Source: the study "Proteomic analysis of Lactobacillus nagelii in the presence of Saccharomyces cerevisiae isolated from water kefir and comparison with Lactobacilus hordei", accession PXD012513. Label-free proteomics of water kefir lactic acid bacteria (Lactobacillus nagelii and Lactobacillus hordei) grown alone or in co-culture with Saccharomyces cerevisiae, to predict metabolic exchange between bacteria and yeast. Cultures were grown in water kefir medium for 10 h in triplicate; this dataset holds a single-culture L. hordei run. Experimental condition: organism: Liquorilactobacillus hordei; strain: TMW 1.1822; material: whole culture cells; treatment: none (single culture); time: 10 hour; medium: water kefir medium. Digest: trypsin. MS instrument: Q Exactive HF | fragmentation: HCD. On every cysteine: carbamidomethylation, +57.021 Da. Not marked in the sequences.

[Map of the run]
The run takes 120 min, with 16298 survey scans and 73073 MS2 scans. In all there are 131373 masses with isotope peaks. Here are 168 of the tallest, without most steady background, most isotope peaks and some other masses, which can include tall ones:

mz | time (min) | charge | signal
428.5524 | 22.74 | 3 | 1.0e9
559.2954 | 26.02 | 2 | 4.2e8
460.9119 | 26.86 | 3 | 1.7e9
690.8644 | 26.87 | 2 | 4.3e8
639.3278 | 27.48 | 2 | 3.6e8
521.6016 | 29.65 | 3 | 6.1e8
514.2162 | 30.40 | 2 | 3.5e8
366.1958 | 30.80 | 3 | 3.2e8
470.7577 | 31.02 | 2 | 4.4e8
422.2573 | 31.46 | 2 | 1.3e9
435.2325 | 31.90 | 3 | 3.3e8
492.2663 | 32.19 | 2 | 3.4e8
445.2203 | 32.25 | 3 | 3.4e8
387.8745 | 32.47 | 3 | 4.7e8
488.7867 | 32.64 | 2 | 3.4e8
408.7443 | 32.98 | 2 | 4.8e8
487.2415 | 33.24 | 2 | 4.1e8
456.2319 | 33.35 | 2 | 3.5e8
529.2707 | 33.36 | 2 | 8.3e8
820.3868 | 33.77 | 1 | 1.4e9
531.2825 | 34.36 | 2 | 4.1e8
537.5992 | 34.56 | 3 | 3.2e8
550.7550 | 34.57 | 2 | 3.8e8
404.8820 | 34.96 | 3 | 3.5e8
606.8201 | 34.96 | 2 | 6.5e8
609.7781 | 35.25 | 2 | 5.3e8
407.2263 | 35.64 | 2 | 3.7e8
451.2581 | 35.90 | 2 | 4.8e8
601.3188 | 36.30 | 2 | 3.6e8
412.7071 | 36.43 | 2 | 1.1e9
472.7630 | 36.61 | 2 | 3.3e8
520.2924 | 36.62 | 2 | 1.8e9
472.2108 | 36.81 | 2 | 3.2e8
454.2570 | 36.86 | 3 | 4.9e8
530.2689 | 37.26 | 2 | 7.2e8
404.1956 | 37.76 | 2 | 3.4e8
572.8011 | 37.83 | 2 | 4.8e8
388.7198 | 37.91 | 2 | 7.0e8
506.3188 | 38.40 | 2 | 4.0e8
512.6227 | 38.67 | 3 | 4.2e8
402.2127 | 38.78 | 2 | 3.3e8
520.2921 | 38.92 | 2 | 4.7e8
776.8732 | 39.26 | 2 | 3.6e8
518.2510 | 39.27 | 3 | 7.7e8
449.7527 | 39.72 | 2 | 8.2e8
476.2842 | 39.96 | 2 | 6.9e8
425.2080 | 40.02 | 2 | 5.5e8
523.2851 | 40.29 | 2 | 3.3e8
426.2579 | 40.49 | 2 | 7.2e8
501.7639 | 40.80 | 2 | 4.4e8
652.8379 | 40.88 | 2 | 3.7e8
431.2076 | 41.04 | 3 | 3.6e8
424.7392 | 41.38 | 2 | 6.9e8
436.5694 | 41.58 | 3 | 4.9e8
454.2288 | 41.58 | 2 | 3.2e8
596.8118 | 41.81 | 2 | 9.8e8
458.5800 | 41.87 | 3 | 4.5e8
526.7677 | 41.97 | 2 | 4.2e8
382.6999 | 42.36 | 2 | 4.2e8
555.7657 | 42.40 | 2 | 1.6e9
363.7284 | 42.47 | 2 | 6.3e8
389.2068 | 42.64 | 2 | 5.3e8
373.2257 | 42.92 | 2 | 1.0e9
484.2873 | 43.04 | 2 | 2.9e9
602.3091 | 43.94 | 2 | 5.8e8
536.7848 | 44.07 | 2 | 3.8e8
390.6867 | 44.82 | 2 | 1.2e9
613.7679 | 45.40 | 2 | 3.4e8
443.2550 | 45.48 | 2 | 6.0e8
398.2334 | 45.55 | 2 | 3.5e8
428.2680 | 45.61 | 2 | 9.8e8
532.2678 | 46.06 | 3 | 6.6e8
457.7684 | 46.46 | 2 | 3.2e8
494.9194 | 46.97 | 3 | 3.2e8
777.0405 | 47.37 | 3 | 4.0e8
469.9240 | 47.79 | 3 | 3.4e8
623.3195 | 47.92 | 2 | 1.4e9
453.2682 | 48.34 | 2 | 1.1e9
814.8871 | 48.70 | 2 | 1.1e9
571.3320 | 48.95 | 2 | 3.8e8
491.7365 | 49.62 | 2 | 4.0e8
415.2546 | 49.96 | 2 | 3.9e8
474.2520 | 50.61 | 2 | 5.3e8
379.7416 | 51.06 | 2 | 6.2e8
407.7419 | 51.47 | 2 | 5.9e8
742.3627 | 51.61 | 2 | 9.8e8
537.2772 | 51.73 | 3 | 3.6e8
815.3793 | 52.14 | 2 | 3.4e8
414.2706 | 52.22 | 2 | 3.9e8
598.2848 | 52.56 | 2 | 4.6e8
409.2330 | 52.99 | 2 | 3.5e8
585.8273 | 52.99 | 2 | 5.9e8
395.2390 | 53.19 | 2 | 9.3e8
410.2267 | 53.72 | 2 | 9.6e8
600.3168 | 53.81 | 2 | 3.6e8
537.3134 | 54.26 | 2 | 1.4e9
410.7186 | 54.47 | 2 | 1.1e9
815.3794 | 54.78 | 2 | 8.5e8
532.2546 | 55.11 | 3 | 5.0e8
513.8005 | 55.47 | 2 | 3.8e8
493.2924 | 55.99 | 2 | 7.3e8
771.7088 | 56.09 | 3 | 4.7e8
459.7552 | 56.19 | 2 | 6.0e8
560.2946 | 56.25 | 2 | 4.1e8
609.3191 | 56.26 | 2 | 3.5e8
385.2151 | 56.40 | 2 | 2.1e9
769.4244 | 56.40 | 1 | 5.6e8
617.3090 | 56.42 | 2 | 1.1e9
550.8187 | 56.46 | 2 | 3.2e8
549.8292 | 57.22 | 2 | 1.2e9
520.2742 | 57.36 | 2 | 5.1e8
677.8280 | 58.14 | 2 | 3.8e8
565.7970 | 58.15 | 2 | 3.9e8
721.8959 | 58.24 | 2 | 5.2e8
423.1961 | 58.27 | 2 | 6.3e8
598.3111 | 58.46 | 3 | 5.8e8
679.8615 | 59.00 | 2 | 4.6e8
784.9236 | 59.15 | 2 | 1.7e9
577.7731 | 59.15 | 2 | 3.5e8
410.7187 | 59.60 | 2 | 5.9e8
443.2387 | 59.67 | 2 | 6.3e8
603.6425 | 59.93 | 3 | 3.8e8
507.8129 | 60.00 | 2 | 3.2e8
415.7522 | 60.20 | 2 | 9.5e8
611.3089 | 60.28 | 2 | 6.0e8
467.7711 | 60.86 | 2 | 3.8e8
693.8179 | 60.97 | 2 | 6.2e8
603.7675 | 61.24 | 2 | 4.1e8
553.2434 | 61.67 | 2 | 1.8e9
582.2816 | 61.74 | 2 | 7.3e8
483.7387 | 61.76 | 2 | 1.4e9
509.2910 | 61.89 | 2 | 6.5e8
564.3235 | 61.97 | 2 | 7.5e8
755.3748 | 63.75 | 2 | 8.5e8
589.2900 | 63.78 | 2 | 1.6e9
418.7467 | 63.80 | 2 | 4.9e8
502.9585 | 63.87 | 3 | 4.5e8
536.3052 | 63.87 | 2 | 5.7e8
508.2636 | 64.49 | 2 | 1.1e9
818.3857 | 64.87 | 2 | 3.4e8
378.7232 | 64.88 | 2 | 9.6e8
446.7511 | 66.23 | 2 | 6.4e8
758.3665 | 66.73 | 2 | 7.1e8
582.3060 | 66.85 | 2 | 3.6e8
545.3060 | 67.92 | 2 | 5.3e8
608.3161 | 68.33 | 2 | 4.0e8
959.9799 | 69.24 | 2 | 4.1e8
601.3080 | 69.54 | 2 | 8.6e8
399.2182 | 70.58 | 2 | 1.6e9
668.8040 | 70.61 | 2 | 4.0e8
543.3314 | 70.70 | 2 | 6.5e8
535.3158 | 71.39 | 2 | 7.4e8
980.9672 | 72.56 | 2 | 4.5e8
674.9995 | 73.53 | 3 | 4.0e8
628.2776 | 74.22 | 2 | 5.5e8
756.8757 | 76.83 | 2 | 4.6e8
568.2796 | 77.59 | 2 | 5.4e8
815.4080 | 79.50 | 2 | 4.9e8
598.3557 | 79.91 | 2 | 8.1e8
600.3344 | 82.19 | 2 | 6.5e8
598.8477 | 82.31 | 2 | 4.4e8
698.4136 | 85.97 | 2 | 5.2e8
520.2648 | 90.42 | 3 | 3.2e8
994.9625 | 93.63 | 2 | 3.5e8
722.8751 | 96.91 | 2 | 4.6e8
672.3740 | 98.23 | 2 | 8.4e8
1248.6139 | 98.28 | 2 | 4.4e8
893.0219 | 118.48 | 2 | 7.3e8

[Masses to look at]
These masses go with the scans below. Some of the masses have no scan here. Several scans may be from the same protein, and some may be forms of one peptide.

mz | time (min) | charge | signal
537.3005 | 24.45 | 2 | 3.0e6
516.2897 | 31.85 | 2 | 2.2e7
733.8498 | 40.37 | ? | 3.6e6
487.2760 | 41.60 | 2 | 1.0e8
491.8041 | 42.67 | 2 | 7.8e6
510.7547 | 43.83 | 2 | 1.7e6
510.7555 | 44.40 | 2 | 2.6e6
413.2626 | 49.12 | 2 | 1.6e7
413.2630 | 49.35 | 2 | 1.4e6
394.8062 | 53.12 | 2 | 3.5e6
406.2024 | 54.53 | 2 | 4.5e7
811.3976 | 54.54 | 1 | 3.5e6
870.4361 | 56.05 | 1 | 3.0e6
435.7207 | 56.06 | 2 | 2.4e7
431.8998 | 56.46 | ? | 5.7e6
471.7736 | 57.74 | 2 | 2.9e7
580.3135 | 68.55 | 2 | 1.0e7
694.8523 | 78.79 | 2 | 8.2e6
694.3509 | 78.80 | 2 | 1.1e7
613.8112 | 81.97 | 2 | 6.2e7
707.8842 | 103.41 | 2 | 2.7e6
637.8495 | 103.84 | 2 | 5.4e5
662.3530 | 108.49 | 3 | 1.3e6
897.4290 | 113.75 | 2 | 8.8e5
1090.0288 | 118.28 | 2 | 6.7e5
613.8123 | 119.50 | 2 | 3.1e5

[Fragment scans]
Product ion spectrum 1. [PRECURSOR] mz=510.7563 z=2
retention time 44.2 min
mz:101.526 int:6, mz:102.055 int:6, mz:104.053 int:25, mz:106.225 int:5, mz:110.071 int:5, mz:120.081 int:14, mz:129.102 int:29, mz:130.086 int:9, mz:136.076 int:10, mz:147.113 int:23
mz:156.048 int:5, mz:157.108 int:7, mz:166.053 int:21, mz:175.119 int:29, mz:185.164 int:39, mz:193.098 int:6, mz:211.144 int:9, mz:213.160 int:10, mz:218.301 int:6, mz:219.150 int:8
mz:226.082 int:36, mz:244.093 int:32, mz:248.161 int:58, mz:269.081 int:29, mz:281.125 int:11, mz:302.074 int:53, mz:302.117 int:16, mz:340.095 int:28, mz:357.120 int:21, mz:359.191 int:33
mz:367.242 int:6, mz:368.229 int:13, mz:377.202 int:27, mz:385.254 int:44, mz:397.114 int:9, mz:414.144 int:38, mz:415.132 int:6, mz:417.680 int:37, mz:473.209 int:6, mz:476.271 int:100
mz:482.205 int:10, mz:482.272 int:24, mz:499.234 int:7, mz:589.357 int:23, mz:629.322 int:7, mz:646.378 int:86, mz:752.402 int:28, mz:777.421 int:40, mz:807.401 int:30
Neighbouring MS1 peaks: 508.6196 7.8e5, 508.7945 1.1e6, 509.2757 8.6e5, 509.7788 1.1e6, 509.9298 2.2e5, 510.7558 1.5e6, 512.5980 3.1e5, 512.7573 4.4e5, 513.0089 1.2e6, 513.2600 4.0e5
Top candidate: ENMGIVETK (very strong, 99%)
Protein: 3-hydroxyacyl-[acyl-carrier-protein] dehydratase FabZ (fabZ, A0A3S6QN14, Liquorilactobacillus hordei)
Peak identities: 147.113 y1+ | 248.161 y2+ | 377.202 y3+ | 476.271 y4+ | 589.357 y5+ | 646.378 y6+ | 777.421 y7+ | 244.093 b2+ | 129.102 y1-H2O+ | 130.086 y1-NH3+ | 359.191 y3-H2O+ | 226.082 b2-H2O+ | 357.120 b3-H2O+ | 414.144 b4-H2O+ | 415.132 b4-NH3+ | 102.055 a1+ | 185.164 int. IV-CO | 213.160 int. IV | 104.053 Imm-M

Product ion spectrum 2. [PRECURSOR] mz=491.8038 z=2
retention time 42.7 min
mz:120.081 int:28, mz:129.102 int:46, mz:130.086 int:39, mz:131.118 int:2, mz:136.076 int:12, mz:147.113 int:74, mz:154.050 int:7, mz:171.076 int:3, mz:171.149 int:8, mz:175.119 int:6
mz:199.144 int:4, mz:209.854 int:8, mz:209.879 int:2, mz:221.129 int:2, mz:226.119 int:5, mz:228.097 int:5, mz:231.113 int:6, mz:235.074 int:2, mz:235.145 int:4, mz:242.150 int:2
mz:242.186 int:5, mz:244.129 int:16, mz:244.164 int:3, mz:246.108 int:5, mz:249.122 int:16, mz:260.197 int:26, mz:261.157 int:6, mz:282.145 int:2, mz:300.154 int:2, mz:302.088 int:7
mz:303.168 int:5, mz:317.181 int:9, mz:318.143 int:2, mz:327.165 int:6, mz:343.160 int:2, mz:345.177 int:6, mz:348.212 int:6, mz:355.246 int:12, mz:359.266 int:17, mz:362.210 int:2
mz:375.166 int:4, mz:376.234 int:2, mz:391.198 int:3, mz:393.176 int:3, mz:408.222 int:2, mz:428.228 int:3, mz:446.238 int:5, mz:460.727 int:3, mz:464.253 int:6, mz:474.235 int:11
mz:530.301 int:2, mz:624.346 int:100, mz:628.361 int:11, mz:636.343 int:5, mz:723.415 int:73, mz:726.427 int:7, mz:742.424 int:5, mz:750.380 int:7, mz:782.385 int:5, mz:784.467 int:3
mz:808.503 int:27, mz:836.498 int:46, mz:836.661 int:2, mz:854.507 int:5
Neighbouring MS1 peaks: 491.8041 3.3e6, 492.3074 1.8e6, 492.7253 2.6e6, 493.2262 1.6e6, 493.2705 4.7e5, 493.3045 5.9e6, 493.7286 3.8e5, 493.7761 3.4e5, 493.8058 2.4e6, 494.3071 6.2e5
Top candidate: VVRPGDVLK (very strong, 99%)
Protein: 3-hydroxyacyl-[acyl-carrier-protein] dehydratase FabZ (fabZ, A0A3S6QN14, Liquorilactobacillus hordei)
Peak identities: 147.113 y1+ | 260.197 y2+ | 359.266 y3+ | 628.361 y6+ | 784.467 y7+ | 199.144 b2+ | 355.246 b3+ | 624.346 b6+ | 723.415 b7+ | 362.210 b7++ | 836.498 b8+ | 129.102 y1-H2O+ | 130.086 y1-NH3+ | 242.186 y2-H2O+ | 171.149 a2+ | 808.503 a8+

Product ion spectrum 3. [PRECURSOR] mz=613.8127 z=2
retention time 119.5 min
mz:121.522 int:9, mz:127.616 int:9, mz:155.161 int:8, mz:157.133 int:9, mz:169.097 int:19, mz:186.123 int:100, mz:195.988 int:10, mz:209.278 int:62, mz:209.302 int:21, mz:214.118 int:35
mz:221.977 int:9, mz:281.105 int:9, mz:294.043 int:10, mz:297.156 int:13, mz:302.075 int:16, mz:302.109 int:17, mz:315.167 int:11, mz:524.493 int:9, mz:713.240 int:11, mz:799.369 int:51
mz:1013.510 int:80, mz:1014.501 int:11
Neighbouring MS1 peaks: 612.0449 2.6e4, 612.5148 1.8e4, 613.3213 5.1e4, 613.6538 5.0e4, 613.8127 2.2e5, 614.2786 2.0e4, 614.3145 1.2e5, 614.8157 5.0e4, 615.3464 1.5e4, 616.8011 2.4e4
Top candidate: NVTINESFFR (strong, 90%)
Protein: 3-hydroxyacyl-[acyl-carrier-protein] dehydratase FabZ (fabZ, A0A3S6QN14, Liquorilactobacillus hordei)
Peak identities: 799.369 y6+ | 1013.510 y8+ | 214.118 b2+ | 315.167 b3+ | 297.156 b3-H2O+ | 186.123 a2+

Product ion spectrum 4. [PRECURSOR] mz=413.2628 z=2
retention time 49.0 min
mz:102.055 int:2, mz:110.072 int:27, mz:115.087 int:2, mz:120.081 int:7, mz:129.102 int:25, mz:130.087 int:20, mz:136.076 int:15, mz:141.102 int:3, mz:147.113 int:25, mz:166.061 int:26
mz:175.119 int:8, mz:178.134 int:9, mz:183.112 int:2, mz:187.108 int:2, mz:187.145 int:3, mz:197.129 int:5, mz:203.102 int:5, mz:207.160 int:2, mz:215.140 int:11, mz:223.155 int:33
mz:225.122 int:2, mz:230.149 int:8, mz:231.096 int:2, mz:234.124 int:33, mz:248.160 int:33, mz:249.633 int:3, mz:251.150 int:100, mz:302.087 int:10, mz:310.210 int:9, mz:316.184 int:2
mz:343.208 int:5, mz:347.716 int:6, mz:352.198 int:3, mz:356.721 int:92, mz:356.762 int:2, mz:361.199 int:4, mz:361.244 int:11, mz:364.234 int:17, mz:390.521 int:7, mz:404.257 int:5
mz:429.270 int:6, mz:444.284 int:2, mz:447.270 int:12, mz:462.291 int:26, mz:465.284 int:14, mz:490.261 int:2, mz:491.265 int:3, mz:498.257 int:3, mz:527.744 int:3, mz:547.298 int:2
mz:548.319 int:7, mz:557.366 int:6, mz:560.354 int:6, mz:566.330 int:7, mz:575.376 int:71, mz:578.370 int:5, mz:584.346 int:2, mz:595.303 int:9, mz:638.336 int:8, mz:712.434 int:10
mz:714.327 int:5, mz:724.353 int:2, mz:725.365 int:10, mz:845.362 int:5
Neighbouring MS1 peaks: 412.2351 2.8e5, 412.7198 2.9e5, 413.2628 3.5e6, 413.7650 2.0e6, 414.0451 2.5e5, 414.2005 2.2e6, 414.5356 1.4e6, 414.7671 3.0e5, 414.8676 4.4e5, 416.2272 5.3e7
Top candidate: LHITLTK (very strong, 99%)
Protein: 3-hydroxyacyl-[acyl-carrier-protein] dehydratase FabZ (fabZ, A0A3S6QN14, Liquorilactobacillus hordei)
Peak identities: 147.113 y1+ | 248.160 y2+ | 361.244 y3+ | 462.291 y4+ | 575.376 y5+ | 712.434 y6+ | 356.721 y6++ | 251.150 b2+ | 364.234 b3+ | 465.284 b4+ | 578.370 b5+ | 129.102 y1-H2O+ | 130.087 y1-NH3+ | 230.149 y2-H2O+ | 444.284 y4-H2O+ | 557.366 y5-H2O+ | 347.716 y6-H2O++ | 447.270 b4-H2O+ | 560.354 b5-H2O+ | 223.155 a2+ | 404.257 prec-H2O++ | 187.145 int. IT-CO | 197.129 int. IT-H2O | 215.140 int. IT | 316.184 int. TLT | 352.198 int. HIT | 429.270 int. ITLT | 110.072 Imm-H

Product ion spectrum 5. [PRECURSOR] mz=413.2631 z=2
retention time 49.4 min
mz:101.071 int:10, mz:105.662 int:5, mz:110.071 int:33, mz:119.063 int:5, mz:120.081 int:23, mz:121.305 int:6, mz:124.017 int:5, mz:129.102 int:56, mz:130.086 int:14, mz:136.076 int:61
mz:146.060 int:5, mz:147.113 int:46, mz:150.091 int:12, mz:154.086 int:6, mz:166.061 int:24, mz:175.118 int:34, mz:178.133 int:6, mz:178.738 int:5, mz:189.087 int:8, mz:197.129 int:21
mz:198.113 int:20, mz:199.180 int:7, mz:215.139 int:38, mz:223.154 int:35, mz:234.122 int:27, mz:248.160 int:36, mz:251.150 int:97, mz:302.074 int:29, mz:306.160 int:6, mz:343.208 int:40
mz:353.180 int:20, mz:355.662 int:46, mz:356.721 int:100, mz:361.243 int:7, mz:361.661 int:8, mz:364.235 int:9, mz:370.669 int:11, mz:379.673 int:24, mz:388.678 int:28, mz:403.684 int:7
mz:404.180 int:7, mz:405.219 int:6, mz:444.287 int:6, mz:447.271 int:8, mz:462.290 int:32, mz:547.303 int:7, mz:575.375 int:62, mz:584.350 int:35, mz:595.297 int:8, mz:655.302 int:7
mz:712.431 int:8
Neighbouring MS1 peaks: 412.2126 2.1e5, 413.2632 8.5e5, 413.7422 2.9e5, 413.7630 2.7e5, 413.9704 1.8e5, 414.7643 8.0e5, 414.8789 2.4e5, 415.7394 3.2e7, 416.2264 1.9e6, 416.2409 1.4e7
Same precursor as scan 4 and at about the same time. Shared peaks include that scan's b3+, y1+, y2+, y3+, y4+, y5+, y6+ and y6++.
Top candidate: LHITLTK (very strong, 99%)
Protein: 3-hydroxyacyl-[acyl-carrier-protein] dehydratase FabZ (fabZ, A0A3S6QN14, Liquorilactobacillus hordei)
Peak identities: 147.113 y1+ | 248.160 y2+ | 361.243 y3+ | 462.290 y4+ | 575.375 y5+ | 712.431 y6+ | 356.721 y6++ | 251.150 b2+ | 364.235 b3+ | 129.102 y1-H2O+ | 130.086 y1-NH3+ | 447.271 b4-H2O+ | 223.154 a2+ | 197.129 int. IT-H2O | 215.139 int. IT | 110.071 Imm-H

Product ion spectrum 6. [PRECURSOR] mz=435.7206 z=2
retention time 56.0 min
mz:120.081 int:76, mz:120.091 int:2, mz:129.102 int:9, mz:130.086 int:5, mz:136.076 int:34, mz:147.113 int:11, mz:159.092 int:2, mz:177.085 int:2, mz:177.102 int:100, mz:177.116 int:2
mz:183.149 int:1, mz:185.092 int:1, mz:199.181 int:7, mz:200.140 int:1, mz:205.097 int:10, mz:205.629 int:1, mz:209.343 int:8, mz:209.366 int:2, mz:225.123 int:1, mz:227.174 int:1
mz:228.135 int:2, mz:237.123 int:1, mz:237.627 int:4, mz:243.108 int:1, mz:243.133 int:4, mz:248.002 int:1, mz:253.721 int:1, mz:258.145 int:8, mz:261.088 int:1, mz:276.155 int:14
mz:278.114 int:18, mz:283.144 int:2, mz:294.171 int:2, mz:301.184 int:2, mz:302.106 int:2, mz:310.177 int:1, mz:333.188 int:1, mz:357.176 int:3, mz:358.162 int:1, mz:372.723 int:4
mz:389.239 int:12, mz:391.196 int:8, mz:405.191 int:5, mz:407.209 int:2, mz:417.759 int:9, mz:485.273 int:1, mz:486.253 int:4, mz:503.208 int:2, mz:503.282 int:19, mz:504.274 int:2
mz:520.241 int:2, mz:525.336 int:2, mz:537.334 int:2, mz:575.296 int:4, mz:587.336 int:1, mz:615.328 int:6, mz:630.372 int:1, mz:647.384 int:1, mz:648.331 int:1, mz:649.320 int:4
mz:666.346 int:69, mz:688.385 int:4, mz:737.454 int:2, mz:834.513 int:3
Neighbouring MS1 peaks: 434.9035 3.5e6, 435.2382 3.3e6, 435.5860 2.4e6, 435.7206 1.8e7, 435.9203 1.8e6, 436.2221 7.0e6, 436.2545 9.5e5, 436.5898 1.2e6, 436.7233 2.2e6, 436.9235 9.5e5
Top candidate: GFYNLEK (very strong, 99%)
Protein: Ribosomal silencing factor RsfS (rsfS, A0A3S6QPY5, Liquorilactobacillus hordei)
Peak identities: 147.113 y1+ | 276.155 y2+ | 389.239 y3+ | 503.282 y4+ | 666.346 y5+ | 407.209 y6++ | 205.097 b2+ | 129.102 y1-H2O+ | 130.086 y1-NH3+ | 258.145 y2-H2O+ | 485.273 y4-H2O+ | 486.253 y4-NH3+ | 648.331 y5-H2O+ | 649.320 y5-NH3+ | 177.102 a2+ | 200.140 int. NL-CO | 225.123 int. LE-H2O | 228.135 int. NL | 243.133 int. LE | 278.114 int. YN | 357.176 int. NLE | 391.196 int. YNL | 520.241 int. YNLE | 120.081 Imm-F | 136.076 Imm-Y

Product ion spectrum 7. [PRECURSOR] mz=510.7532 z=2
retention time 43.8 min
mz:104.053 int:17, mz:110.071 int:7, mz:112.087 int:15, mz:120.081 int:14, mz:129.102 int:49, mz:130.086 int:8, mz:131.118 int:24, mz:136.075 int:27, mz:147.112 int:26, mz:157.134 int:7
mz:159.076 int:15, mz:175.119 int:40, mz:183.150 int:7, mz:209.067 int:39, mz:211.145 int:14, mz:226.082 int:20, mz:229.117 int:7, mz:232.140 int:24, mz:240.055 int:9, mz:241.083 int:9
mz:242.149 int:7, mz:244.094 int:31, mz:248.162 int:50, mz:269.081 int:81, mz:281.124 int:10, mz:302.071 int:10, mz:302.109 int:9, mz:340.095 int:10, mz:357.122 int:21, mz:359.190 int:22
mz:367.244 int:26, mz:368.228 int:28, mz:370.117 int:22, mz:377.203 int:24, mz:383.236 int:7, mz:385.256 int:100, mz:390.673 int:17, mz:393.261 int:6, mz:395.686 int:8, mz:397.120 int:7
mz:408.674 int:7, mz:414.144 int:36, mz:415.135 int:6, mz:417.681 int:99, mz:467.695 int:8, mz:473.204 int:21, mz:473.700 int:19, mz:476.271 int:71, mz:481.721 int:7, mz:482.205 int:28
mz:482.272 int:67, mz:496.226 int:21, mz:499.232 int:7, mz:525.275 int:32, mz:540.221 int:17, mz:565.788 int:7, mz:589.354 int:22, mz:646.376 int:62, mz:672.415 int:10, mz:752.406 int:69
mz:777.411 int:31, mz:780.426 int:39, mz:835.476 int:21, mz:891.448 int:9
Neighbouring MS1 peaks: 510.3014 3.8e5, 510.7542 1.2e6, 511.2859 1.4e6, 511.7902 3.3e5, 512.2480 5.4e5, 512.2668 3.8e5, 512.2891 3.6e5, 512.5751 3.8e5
Same precursor as scan 1 and at about the same time. Recurring here: that scan's b2+, y1+, y2+, y3+, y4+, y5+, y6+ and y7+.
Top candidate: ENMGIVETK (very strong, 99%)
Protein: 3-hydroxyacyl-[acyl-carrier-protein] dehydratase FabZ (fabZ, A0A3S6QN14, Liquorilactobacillus hordei)
Peak identities: 147.112 y1+ | 248.162 y2+ | 377.203 y3+ | 476.271 y4+ | 589.354 y5+ | 646.376 y6+ | 777.411 y7+ | 244.094 b2+ | 129.102 y1-H2O+ | 130.086 y1-NH3+ | 359.190 y3-H2O+ | 226.082 b2-H2O+ | 357.122 b3-H2O+ | 414.144 b4-H2O+ | 104.053 Imm-M

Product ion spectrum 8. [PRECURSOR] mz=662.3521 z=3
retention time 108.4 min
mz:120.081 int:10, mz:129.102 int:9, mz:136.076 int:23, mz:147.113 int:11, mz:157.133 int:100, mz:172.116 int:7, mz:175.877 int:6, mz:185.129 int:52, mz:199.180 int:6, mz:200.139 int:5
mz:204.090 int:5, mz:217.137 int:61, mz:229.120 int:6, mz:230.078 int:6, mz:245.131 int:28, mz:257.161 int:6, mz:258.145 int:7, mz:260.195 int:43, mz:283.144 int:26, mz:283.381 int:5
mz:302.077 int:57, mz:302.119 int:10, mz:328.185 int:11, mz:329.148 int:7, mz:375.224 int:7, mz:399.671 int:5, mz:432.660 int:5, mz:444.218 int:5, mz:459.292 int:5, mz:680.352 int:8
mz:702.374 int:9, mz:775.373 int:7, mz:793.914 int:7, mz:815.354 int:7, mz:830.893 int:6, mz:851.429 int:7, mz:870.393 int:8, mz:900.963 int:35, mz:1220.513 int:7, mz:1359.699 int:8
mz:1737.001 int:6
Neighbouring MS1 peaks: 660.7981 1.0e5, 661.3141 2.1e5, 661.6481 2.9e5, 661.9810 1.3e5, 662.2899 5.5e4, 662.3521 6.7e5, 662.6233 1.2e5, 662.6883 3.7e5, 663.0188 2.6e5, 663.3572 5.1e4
Top candidate: AIVDNIEEEVEKAGIDIK (strong, 90%)
Protein: Ribosomal silencing factor RsfS (rsfS, A0A3S6QPY5, Liquorilactobacillus hordei)
Peak identities: 147.113 y1+ | 260.195 y2+ | 375.224 y3+ | 1359.699 y12+ | 680.352 y12++ | 793.914 y14++ | 851.429 y15++ | 900.963 y16++ | 185.129 b2+ | 129.102 y1-H2O+ | 157.133 a2+ | 200.139 int. KA | 229.120 int. EV | 230.078 int. DN | 257.161 int. KAG | 258.145 int. EK | 328.185 int. IVD

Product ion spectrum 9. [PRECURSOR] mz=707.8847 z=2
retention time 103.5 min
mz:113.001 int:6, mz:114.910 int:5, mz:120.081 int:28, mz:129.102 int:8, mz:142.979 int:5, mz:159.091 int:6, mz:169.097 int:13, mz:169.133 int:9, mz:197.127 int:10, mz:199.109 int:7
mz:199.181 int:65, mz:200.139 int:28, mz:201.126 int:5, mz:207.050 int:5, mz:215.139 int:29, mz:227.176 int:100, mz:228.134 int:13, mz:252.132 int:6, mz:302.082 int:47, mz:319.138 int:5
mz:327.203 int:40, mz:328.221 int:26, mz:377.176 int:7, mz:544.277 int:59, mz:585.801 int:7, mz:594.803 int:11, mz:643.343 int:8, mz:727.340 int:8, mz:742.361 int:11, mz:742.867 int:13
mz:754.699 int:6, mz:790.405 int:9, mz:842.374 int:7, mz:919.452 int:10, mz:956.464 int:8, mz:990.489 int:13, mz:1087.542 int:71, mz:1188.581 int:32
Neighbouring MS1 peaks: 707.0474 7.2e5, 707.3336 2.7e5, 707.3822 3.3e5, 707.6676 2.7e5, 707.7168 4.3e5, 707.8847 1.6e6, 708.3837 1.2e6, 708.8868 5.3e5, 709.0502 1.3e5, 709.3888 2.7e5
Top candidate: ILTPAEFVYFSK (very strong, 99%)
Protein: Holo-[acyl-carrier-protein] synthase (acpS, A0A3S6QRV2, Liquorilactobacillus hordei)
Peak identities: 544.277 y4+ | 643.343 y5+ | 790.405 y6+ | 919.452 y7+ | 990.489 y8+ | 1087.542 y9+ | 1188.581 y10+ | 594.803 y10++ | 227.176 b2+ | 328.221 b3+ | 129.102 y1-H2O+ | 585.801 y10-H2O++ | 199.181 a2+ | 169.097 int. PA | 197.127 int. LT-H2O | 215.139 int. LT | 120.081 Imm-F

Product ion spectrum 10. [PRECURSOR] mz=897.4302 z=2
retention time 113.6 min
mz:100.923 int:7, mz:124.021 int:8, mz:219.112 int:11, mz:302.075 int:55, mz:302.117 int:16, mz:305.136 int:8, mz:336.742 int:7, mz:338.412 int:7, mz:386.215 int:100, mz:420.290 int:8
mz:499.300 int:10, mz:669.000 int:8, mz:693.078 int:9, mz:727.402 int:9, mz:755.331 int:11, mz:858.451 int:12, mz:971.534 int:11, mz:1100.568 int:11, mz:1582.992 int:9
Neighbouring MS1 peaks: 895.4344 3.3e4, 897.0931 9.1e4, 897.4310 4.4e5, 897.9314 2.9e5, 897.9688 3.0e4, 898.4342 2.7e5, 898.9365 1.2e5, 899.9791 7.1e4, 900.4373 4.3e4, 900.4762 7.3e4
Top candidate: AFMDTQEIMDLIPNR (very strong, 99%)
Protein: 3-hydroxyacyl-[acyl-carrier-protein] dehydratase FabZ (fabZ, A0A3S6QN14, Liquorilactobacillus hordei)
Peak identities: 386.215 y3+ | 499.300 y4+ | 727.402 y6+ | 858.451 y7+ | 971.534 y8+ | 1100.568 y9+ | 219.112 b2+

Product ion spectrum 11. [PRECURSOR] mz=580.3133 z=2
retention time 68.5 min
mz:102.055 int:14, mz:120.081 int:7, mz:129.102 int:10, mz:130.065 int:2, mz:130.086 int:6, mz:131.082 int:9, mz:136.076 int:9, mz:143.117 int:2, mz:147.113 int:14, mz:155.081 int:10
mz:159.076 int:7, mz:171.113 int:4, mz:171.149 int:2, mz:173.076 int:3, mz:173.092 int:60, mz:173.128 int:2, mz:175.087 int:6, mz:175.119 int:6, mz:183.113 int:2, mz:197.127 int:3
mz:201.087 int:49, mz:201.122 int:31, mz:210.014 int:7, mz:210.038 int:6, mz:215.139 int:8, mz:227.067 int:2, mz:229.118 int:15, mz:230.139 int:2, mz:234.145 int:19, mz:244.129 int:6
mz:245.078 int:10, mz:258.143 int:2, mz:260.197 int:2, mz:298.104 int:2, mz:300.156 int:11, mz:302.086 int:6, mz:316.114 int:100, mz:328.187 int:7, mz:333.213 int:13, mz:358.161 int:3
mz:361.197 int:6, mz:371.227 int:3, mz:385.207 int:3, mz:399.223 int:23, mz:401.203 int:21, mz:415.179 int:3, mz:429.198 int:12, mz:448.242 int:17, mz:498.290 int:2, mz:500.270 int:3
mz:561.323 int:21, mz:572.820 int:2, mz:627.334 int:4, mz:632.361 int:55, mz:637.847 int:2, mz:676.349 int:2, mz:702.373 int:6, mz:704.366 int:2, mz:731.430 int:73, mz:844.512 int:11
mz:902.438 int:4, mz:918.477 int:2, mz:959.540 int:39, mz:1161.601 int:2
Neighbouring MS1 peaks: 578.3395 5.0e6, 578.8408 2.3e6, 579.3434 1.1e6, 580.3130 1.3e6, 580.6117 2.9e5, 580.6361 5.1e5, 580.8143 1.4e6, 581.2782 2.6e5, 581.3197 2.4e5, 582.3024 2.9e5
Top candidate: AEDIVALDVSK (very strong, 99%)
Protein: Ribosomal silencing factor RsfS (rsfS, A0A3S6QPY5, Liquorilactobacillus hordei)
Peak identities: 147.113 y1+ | 234.145 y2+ | 333.213 y3+ | 448.242 y4+ | 561.323 y5+ | 632.361 y6+ | 731.430 y7+ | 844.512 y8+ | 959.540 y9+ | 201.087 b2+ | 316.114 b3+ | 429.198 b4+ | 129.102 y1-H2O+ | 130.086 y1-NH3+ | 298.104 b3-H2O+ | 173.092 a2+ | 401.203 a4+ | 143.117 int. VA-CO | 171.113 int. VA | 201.122 int. DI-CO | 227.067 int. ED-H2O | 229.118 int. DI | 245.078 int. ED | 300.156 int. ALD | 328.187 int. DIV | 358.161 int. EDI | 399.223 int. DIVA | 102.055 Imm-E

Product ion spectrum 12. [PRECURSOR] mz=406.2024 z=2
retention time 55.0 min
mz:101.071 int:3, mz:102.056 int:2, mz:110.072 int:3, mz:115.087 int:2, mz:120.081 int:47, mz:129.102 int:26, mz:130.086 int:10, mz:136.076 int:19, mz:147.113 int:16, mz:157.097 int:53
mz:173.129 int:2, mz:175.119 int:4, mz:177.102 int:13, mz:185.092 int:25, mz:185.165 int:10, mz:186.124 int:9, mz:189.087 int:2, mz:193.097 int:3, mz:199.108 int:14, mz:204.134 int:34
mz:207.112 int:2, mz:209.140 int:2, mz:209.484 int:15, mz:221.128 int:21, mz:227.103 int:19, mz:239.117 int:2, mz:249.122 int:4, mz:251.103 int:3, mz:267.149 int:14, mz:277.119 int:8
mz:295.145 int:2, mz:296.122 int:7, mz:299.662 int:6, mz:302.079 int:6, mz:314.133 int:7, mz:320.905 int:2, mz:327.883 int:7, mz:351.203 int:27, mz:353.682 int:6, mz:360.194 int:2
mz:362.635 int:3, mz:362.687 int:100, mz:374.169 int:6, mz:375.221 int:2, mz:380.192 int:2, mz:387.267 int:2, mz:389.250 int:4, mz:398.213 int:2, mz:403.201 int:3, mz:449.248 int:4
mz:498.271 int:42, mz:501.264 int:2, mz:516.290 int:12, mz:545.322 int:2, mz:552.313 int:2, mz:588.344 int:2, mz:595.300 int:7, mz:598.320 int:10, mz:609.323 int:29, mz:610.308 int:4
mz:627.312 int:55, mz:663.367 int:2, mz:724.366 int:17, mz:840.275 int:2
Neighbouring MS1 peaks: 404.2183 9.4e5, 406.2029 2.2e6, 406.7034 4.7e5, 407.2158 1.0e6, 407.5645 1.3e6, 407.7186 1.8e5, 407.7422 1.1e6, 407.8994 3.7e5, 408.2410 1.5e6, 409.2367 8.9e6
Top candidate: SPEFFGK (very strong, 99%)
Protein: 3-hydroxyacyl-[acyl-carrier-protein] dehydratase FabZ (fabZ, A0A3S6QN14, Liquorilactobacillus hordei)
Peak identities: 147.113 y1+ | 204.134 y2+ | 351.203 y3+ | 498.271 y4+ | 627.312 y5+ | 724.366 y6+ | 362.687 y6++ | 185.092 b2+ | 314.133 b3+ | 129.102 y1-H2O+ | 130.086 y1-NH3+ | 186.124 y2-H2O+ | 353.682 y6-H2O++ | 296.122 b3-H2O+ | 157.097 a2+ | 199.108 int. PE-CO | 227.103 int. PE | 249.122 int. EF-CO | 267.149 int. FF-CO | 277.119 int. EF | 295.145 int. FF | 374.169 int. PEF | 102.056 Imm-E | 120.081 Imm-F

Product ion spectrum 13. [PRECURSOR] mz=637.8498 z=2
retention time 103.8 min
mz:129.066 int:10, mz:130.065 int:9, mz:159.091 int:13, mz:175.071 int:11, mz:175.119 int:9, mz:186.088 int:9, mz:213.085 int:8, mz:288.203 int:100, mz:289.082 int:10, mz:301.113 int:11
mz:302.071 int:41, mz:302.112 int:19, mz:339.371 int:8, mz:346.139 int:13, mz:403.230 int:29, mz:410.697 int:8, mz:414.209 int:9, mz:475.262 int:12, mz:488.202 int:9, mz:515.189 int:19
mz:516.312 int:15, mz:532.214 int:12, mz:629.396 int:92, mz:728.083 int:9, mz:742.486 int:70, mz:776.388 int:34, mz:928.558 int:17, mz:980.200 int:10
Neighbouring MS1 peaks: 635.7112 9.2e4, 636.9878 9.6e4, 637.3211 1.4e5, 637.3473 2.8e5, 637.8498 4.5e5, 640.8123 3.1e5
Top candidate: SSGNWILIDLR isolated at M+1 (very strong, 99%)
Protein: Ribosomal silencing factor RsfS (rsfS, A0A3S6QPY5, Liquorilactobacillus hordei)
Peak identities: 175.119 y1+ | 288.203 y2+ | 403.230 y3+ | 516.312 y4+ | 629.396 y5+ | 742.486 y6+ | 928.558 y7+ | 175.071 b2+ | 346.139 b4+ | 532.214 b5+ | 515.189 b5-NH3+ | 159.091 Imm-W

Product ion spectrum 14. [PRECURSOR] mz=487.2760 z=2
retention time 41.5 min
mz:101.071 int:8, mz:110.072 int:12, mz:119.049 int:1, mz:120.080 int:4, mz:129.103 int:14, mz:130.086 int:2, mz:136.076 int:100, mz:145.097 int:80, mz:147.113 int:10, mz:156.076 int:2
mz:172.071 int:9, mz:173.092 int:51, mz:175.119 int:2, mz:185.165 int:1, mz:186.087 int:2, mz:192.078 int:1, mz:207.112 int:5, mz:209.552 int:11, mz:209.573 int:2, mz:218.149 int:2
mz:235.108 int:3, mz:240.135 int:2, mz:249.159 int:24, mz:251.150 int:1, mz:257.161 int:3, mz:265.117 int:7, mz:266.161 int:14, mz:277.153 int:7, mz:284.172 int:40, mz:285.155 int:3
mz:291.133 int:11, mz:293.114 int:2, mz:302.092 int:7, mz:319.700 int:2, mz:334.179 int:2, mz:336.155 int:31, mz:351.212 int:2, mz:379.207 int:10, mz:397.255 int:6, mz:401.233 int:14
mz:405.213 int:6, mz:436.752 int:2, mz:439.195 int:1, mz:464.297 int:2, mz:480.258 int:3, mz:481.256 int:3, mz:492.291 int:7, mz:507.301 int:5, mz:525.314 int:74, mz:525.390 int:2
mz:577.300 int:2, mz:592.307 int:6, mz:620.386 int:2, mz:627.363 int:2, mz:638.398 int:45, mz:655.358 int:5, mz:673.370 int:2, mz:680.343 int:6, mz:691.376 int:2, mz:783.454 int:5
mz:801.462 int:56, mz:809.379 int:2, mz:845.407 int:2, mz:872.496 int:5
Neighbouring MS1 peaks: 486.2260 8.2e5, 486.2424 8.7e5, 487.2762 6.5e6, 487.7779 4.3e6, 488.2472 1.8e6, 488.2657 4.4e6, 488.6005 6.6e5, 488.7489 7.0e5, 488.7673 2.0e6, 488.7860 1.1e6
Top candidate: TAYLGAIHK (very strong, 99%)
Protein: 3-hydroxyacyl-[acyl-carrier-protein] dehydratase FabZ (fabZ, A0A3S6QN14, Liquorilactobacillus hordei)
Peak identities: 147.113 y1+ | 284.172 y2+ | 397.255 y3+ | 525.314 y5+ | 638.398 y6+ | 319.700 y6++ | 801.462 y7+ | 401.233 y7++ | 872.496 y8+ | 436.752 y8++ | 173.092 b2+ | 336.155 b3+ | 577.300 b6+ | 129.103 y1-H2O+ | 130.086 y1-NH3+ | 266.161 y2-H2O+ | 145.097 a2+ | 207.112 int. AY-CO | 235.108 int. AY | 249.159 int. YL-CO | 251.150 int. IH | 277.153 int. YL | 379.207 int. GAIH | 405.213 int. AYLG | 110.072 Imm-H | 136.076 Imm-Y

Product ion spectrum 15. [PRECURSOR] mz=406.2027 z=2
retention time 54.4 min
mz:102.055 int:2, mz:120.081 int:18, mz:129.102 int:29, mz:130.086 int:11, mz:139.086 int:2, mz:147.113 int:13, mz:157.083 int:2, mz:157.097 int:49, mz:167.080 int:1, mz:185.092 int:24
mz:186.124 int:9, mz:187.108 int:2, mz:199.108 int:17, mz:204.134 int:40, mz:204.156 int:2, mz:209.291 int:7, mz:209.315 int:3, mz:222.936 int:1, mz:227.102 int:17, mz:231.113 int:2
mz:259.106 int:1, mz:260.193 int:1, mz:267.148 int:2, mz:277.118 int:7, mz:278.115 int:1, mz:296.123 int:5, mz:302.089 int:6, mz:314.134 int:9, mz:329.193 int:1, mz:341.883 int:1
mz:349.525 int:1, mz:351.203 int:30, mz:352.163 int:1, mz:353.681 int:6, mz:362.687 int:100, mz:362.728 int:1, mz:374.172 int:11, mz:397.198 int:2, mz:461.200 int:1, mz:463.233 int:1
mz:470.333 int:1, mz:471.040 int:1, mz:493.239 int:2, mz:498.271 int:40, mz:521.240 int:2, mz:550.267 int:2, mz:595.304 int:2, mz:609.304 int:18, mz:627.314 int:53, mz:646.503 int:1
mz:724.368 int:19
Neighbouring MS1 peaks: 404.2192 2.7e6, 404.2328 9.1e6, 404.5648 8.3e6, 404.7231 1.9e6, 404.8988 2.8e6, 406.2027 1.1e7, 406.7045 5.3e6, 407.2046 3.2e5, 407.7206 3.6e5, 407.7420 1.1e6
The same precursor as scan 12. Shared peaks include that scan's b3+, y1+, y2+, y3+, y4+, y5+, y6+ and y6++.
Top candidate: SPEFFGK (very strong, 99%)
Protein: 3-hydroxyacyl-[acyl-carrier-protein] dehydratase FabZ (fabZ, A0A3S6QN14, Liquorilactobacillus hordei)
Peak identities: 147.113 y1+ | 204.134 y2+ | 351.203 y3+ | 498.271 y4+ | 627.314 y5+ | 724.368 y6+ | 362.687 y6++ | 185.092 b2+ | 314.134 b3+ | 461.200 b4+ | 129.102 y1-H2O+ | 130.086 y1-NH3+ | 186.124 y2-H2O+ | 187.108 y2-NH3+ | 609.304 y5-H2O+ | 353.681 y6-H2O++ | 167.080 b2-H2O+ | 296.123 b3-H2O+ | 157.097 a2+ | 397.198 prec-H2O++ | 199.108 int. PE-CO | 227.102 int. PE | 259.106 int. EF-H2O | 277.118 int. EF | 352.163 int. FFG | 374.172 int. PEF | 521.240 int. PEFF | 102.055 Imm-E | 120.081 Imm-F

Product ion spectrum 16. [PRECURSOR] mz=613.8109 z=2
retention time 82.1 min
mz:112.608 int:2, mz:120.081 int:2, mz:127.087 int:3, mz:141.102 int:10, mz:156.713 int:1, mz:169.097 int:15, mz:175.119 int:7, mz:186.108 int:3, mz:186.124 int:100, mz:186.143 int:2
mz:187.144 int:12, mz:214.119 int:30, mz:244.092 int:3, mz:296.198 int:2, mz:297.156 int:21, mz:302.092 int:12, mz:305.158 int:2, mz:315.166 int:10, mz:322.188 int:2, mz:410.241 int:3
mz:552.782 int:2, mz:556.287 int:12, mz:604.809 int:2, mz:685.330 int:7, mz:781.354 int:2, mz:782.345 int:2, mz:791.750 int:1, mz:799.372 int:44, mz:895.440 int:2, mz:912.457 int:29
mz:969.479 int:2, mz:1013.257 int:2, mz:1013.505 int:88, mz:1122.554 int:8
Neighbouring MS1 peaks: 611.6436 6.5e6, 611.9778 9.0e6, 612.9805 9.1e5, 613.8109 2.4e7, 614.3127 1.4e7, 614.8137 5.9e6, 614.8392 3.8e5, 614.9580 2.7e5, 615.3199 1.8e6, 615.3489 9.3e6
The same precursor as scan 3, but 37 min earlier. Recurring here: that scan's b2+, b3+, y6+ and y8+.
Top candidate: NVTINESFFR (very strong, 99%)
Protein: 3-hydroxyacyl-[acyl-carrier-protein] dehydratase FabZ (fabZ, A0A3S6QN14, Liquorilactobacillus hordei)
Peak identities: 175.119 y1+ | 322.188 y2+ | 556.287 y4+ | 685.330 y5+ | 799.372 y6+ | 912.457 y7+ | 1013.505 y8+ | 214.119 b2+ | 315.166 b3+ | 305.158 y2-NH3+ | 782.345 y6-NH3+ | 297.156 b3-H2O+ | 410.241 b4-H2O+ | 186.124 a2+ | 604.809 prec-H2O++ | 244.092 int. NE | 120.081 Imm-F

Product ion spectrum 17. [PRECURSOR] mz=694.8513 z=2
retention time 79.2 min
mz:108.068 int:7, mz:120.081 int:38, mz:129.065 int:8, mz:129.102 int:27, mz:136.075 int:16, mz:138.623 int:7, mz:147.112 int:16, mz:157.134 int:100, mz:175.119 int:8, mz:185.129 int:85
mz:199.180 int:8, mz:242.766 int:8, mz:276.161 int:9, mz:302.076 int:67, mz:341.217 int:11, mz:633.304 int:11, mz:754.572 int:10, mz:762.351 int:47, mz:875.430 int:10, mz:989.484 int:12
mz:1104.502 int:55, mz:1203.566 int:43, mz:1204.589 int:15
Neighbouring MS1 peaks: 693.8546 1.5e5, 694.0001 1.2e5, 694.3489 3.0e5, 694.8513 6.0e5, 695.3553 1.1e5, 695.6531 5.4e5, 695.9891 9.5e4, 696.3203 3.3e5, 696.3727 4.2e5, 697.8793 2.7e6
Top candidate: AIVDNIEEEVEK isolated at M+1 (very strong, 99%)
Protein: Ribosomal silencing factor RsfS (rsfS, A0A3S6QPY5, Liquorilactobacillus hordei)
Peak identities: 147.112 y1+ | 633.304 y5+ | 762.351 y6+ | 875.430 y7+ | 989.484 y8+ | 1104.502 y9+ | 1203.566 y10+ | 185.129 b2+ | 129.102 y1-H2O+ | 157.134 a2+

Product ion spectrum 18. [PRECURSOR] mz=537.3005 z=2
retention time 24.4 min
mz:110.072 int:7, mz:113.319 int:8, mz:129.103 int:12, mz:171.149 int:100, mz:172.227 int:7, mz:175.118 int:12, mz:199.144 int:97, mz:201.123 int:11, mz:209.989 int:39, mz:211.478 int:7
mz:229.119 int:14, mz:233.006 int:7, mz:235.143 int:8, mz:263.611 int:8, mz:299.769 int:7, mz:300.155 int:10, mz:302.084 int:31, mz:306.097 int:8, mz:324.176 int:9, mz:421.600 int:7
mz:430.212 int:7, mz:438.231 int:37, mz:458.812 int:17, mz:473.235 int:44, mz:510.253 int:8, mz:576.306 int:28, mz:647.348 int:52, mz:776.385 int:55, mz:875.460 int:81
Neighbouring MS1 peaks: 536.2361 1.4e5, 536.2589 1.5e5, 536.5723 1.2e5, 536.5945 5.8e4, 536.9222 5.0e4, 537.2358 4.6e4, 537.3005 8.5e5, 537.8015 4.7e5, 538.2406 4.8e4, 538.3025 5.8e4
Top candidate: VVVEAADSKR (very strong, 99%)
Protein: Ribosomal silencing factor RsfS (rsfS, A0A3S6QPY5, Liquorilactobacillus hordei)
Peak identities: 175.118 y1+ | 576.306 y5+ | 647.348 y6+ | 324.176 y6++ | 776.385 y7+ | 875.460 y8+ | 438.231 y8++ | 199.144 b2+ | 171.149 a2+ | 201.123 int. VE-CO | 229.119 int. VE | 300.155 int. VEA

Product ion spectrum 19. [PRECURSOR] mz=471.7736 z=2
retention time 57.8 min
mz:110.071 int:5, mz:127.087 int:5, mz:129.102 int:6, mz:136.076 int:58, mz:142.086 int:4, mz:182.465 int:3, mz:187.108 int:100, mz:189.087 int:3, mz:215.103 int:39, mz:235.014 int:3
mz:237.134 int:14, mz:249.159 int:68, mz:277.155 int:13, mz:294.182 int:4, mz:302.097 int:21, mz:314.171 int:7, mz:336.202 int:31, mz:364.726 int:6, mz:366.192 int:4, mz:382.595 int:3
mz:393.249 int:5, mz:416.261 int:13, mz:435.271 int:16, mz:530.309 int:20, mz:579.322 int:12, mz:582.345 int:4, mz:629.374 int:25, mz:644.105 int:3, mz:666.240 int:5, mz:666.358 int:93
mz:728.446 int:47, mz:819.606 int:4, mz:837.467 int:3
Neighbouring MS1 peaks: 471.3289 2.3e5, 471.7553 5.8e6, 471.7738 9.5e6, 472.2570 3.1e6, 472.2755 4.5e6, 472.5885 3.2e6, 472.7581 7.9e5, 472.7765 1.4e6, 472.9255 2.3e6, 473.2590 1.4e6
Top candidate: DVVVHVFK (very strong, 99%)
Protein: Ribosomal silencing factor RsfS (rsfS, A0A3S6QPY5, Liquorilactobacillus hordei)
Peak identities: 294.182 y2+ | 393.249 y3+ | 530.309 y4+ | 629.374 y5+ | 728.446 y6+ | 364.726 y6++ | 215.103 b2+ | 314.171 b3+ | 129.102 y1-H2O+ | 277.155 y2-NH3+ | 187.108 a2+ | 237.134 int. VH | 336.202 int. VVH | 435.271 int. VVVH | 110.071 Imm-H

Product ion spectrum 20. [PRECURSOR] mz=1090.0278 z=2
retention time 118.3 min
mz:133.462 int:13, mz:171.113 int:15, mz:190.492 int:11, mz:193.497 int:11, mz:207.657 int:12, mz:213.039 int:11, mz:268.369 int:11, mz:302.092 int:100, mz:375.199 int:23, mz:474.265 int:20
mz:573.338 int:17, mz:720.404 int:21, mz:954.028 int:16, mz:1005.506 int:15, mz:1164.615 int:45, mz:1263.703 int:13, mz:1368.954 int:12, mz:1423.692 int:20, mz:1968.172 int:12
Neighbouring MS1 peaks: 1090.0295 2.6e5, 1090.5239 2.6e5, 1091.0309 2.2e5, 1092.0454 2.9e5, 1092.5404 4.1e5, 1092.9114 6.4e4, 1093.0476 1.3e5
Top candidate: AVVN[+0.9840]GENACVAELMFVVAER (moderate, 75%); else AVVNGEN[+0.9840]ACVAELMFVVAER (very weak, 10%)
Protein: 3-hydroxyacyl-[acyl-carrier-protein] dehydratase FabZ (fabZ, A0A3S6QN14, Liquorilactobacillus hordei)
Peak identities, assuming the first: 375.199 y3+ | 474.265 y4+ | 573.338 y5+ | 720.404 y6+ | 1164.615 y10+ | 1423.692 y12+ | 171.113 b2+

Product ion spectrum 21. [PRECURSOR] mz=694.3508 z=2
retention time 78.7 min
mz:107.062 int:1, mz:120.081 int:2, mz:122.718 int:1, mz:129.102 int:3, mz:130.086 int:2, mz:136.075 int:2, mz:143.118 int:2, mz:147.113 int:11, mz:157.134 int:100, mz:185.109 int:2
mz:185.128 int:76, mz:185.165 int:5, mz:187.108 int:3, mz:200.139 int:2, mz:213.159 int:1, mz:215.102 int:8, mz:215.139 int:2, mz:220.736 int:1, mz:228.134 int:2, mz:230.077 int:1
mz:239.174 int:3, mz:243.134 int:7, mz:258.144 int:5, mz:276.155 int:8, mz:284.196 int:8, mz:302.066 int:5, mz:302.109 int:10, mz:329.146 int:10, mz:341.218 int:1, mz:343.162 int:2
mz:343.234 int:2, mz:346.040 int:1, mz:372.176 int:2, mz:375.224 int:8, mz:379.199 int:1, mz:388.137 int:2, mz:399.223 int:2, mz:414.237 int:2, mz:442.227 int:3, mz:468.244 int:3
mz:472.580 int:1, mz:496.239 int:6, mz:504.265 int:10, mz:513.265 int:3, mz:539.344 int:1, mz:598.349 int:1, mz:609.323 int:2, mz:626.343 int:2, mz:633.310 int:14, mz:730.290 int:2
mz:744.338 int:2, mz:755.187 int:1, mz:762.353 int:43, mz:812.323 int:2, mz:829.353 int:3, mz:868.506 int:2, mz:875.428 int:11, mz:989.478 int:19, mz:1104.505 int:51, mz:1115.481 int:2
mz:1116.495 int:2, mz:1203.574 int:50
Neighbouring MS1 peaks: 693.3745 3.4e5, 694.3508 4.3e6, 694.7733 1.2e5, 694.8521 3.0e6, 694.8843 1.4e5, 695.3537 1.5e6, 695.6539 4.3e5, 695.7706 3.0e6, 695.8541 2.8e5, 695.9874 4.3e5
Relative to scan 8, the neutral mass is about 597.35 Da lighter. Shared peaks include scan 8's b2+ and y1+. Shifted by that mass: that scan's y12+ to 762.353 (y6+ here).
Top candidate: AIVDNIEEEVEK (very strong, 99%)
Protein: Ribosomal silencing factor RsfS (rsfS, A0A3S6QPY5, Liquorilactobacillus hordei)
Peak identities: 147.113 y1+ | 276.155 y2+ | 375.224 y3+ | 504.265 y4+ | 633.310 y5+ | 762.353 y6+ | 875.428 y7+ | 989.478 y8+ | 1104.505 y9+ | 1203.574 y10+ | 185.128 b2+ | 284.196 b3+ | 399.223 b4+ | 513.265 b5+ | 129.102 y1-H2O+ | 130.086 y1-NH3+ | 258.144 y2-H2O+ | 744.338 y6-H2O+ | 496.239 b5-NH3+ | 609.323 b6-NH3+ | 157.134 a2+ | 185.165 int. IV-CO | 187.108 int. VD-CO | 200.139 int. NI-CO | 213.159 int. IV | 215.102 int. VD | 215.139 int. IE-CO | 228.134 int. NI | 230.077 int. DN | 243.134 int. IE | 329.146 int. VDN | 343.162 int. DNI | 372.176 int. IEE | 388.137 int. EEE | 442.227 int. IVDN

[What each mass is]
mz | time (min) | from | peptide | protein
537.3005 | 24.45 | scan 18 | VVVEAADSKR | rsfS
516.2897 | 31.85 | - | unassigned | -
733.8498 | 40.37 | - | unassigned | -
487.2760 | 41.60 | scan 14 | TAYLGAIHK | fabZ
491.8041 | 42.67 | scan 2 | VVRPGDVLK | fabZ
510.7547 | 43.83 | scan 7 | ENMGIVETK | fabZ
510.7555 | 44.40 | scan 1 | ENMGIVETK | fabZ
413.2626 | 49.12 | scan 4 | LHITLTK | fabZ
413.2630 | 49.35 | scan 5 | LHITLTK | fabZ
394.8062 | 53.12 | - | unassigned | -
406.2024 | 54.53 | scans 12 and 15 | SPEFFGK | fabZ
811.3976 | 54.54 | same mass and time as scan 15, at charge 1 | SPEFFGK | fabZ
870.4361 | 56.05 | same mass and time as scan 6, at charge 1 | GFYNLEK | rsfS
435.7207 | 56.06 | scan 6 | GFYNLEK | rsfS
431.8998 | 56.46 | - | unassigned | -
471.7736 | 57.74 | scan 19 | DVVVHVFK | rsfS
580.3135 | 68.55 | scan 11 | AEDIVALDVSK | rsfS
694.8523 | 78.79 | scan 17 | AIVDNIEEEVEK isolated at M+1 | rsfS
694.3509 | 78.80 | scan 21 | AIVDNIEEEVEK | rsfS
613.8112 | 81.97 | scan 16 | NVTINESFFR | fabZ
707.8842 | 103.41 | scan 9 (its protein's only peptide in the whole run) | ILTPAEFVYFSK | acpS (rests on one peptide)
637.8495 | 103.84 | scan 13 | SSGNWILIDLR isolated at M+1 | rsfS
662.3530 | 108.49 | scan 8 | AIVDNIEEEVEKAGIDIK | rsfS
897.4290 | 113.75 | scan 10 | AFMDTQEIMDLIPNR | fabZ
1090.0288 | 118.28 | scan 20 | AVVN[+0.9840]GENACVAELMFVVAER (uncertain) | fabZ
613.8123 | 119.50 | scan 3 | NVTINESFFR | fabZ

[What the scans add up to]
- Scans 1, 2, 3, 4, 5, 7, 10, 12, 14, 15, 16 and 20: 8 peptides of 3-hydroxyacyl-[acyl-carrier-protein] dehydratase FabZ (fabZ, A0A3S6QN14, Liquorilactobacillus hordei). These scans cover residues 2-16, 39-48, 77-92, 98-113 and 116-144 of its 148 residues.
- Scans 6, 8, 11, 13, 17, 18, 19 and 21: 7 peptides of Ribosomal silencing factor RsfS (rsfS, A0A3S6QPY5, Liquorilactobacillus hordei). These scans cover residues 9-29, 50-67, 73-91 and 96-102 of its 118 residues.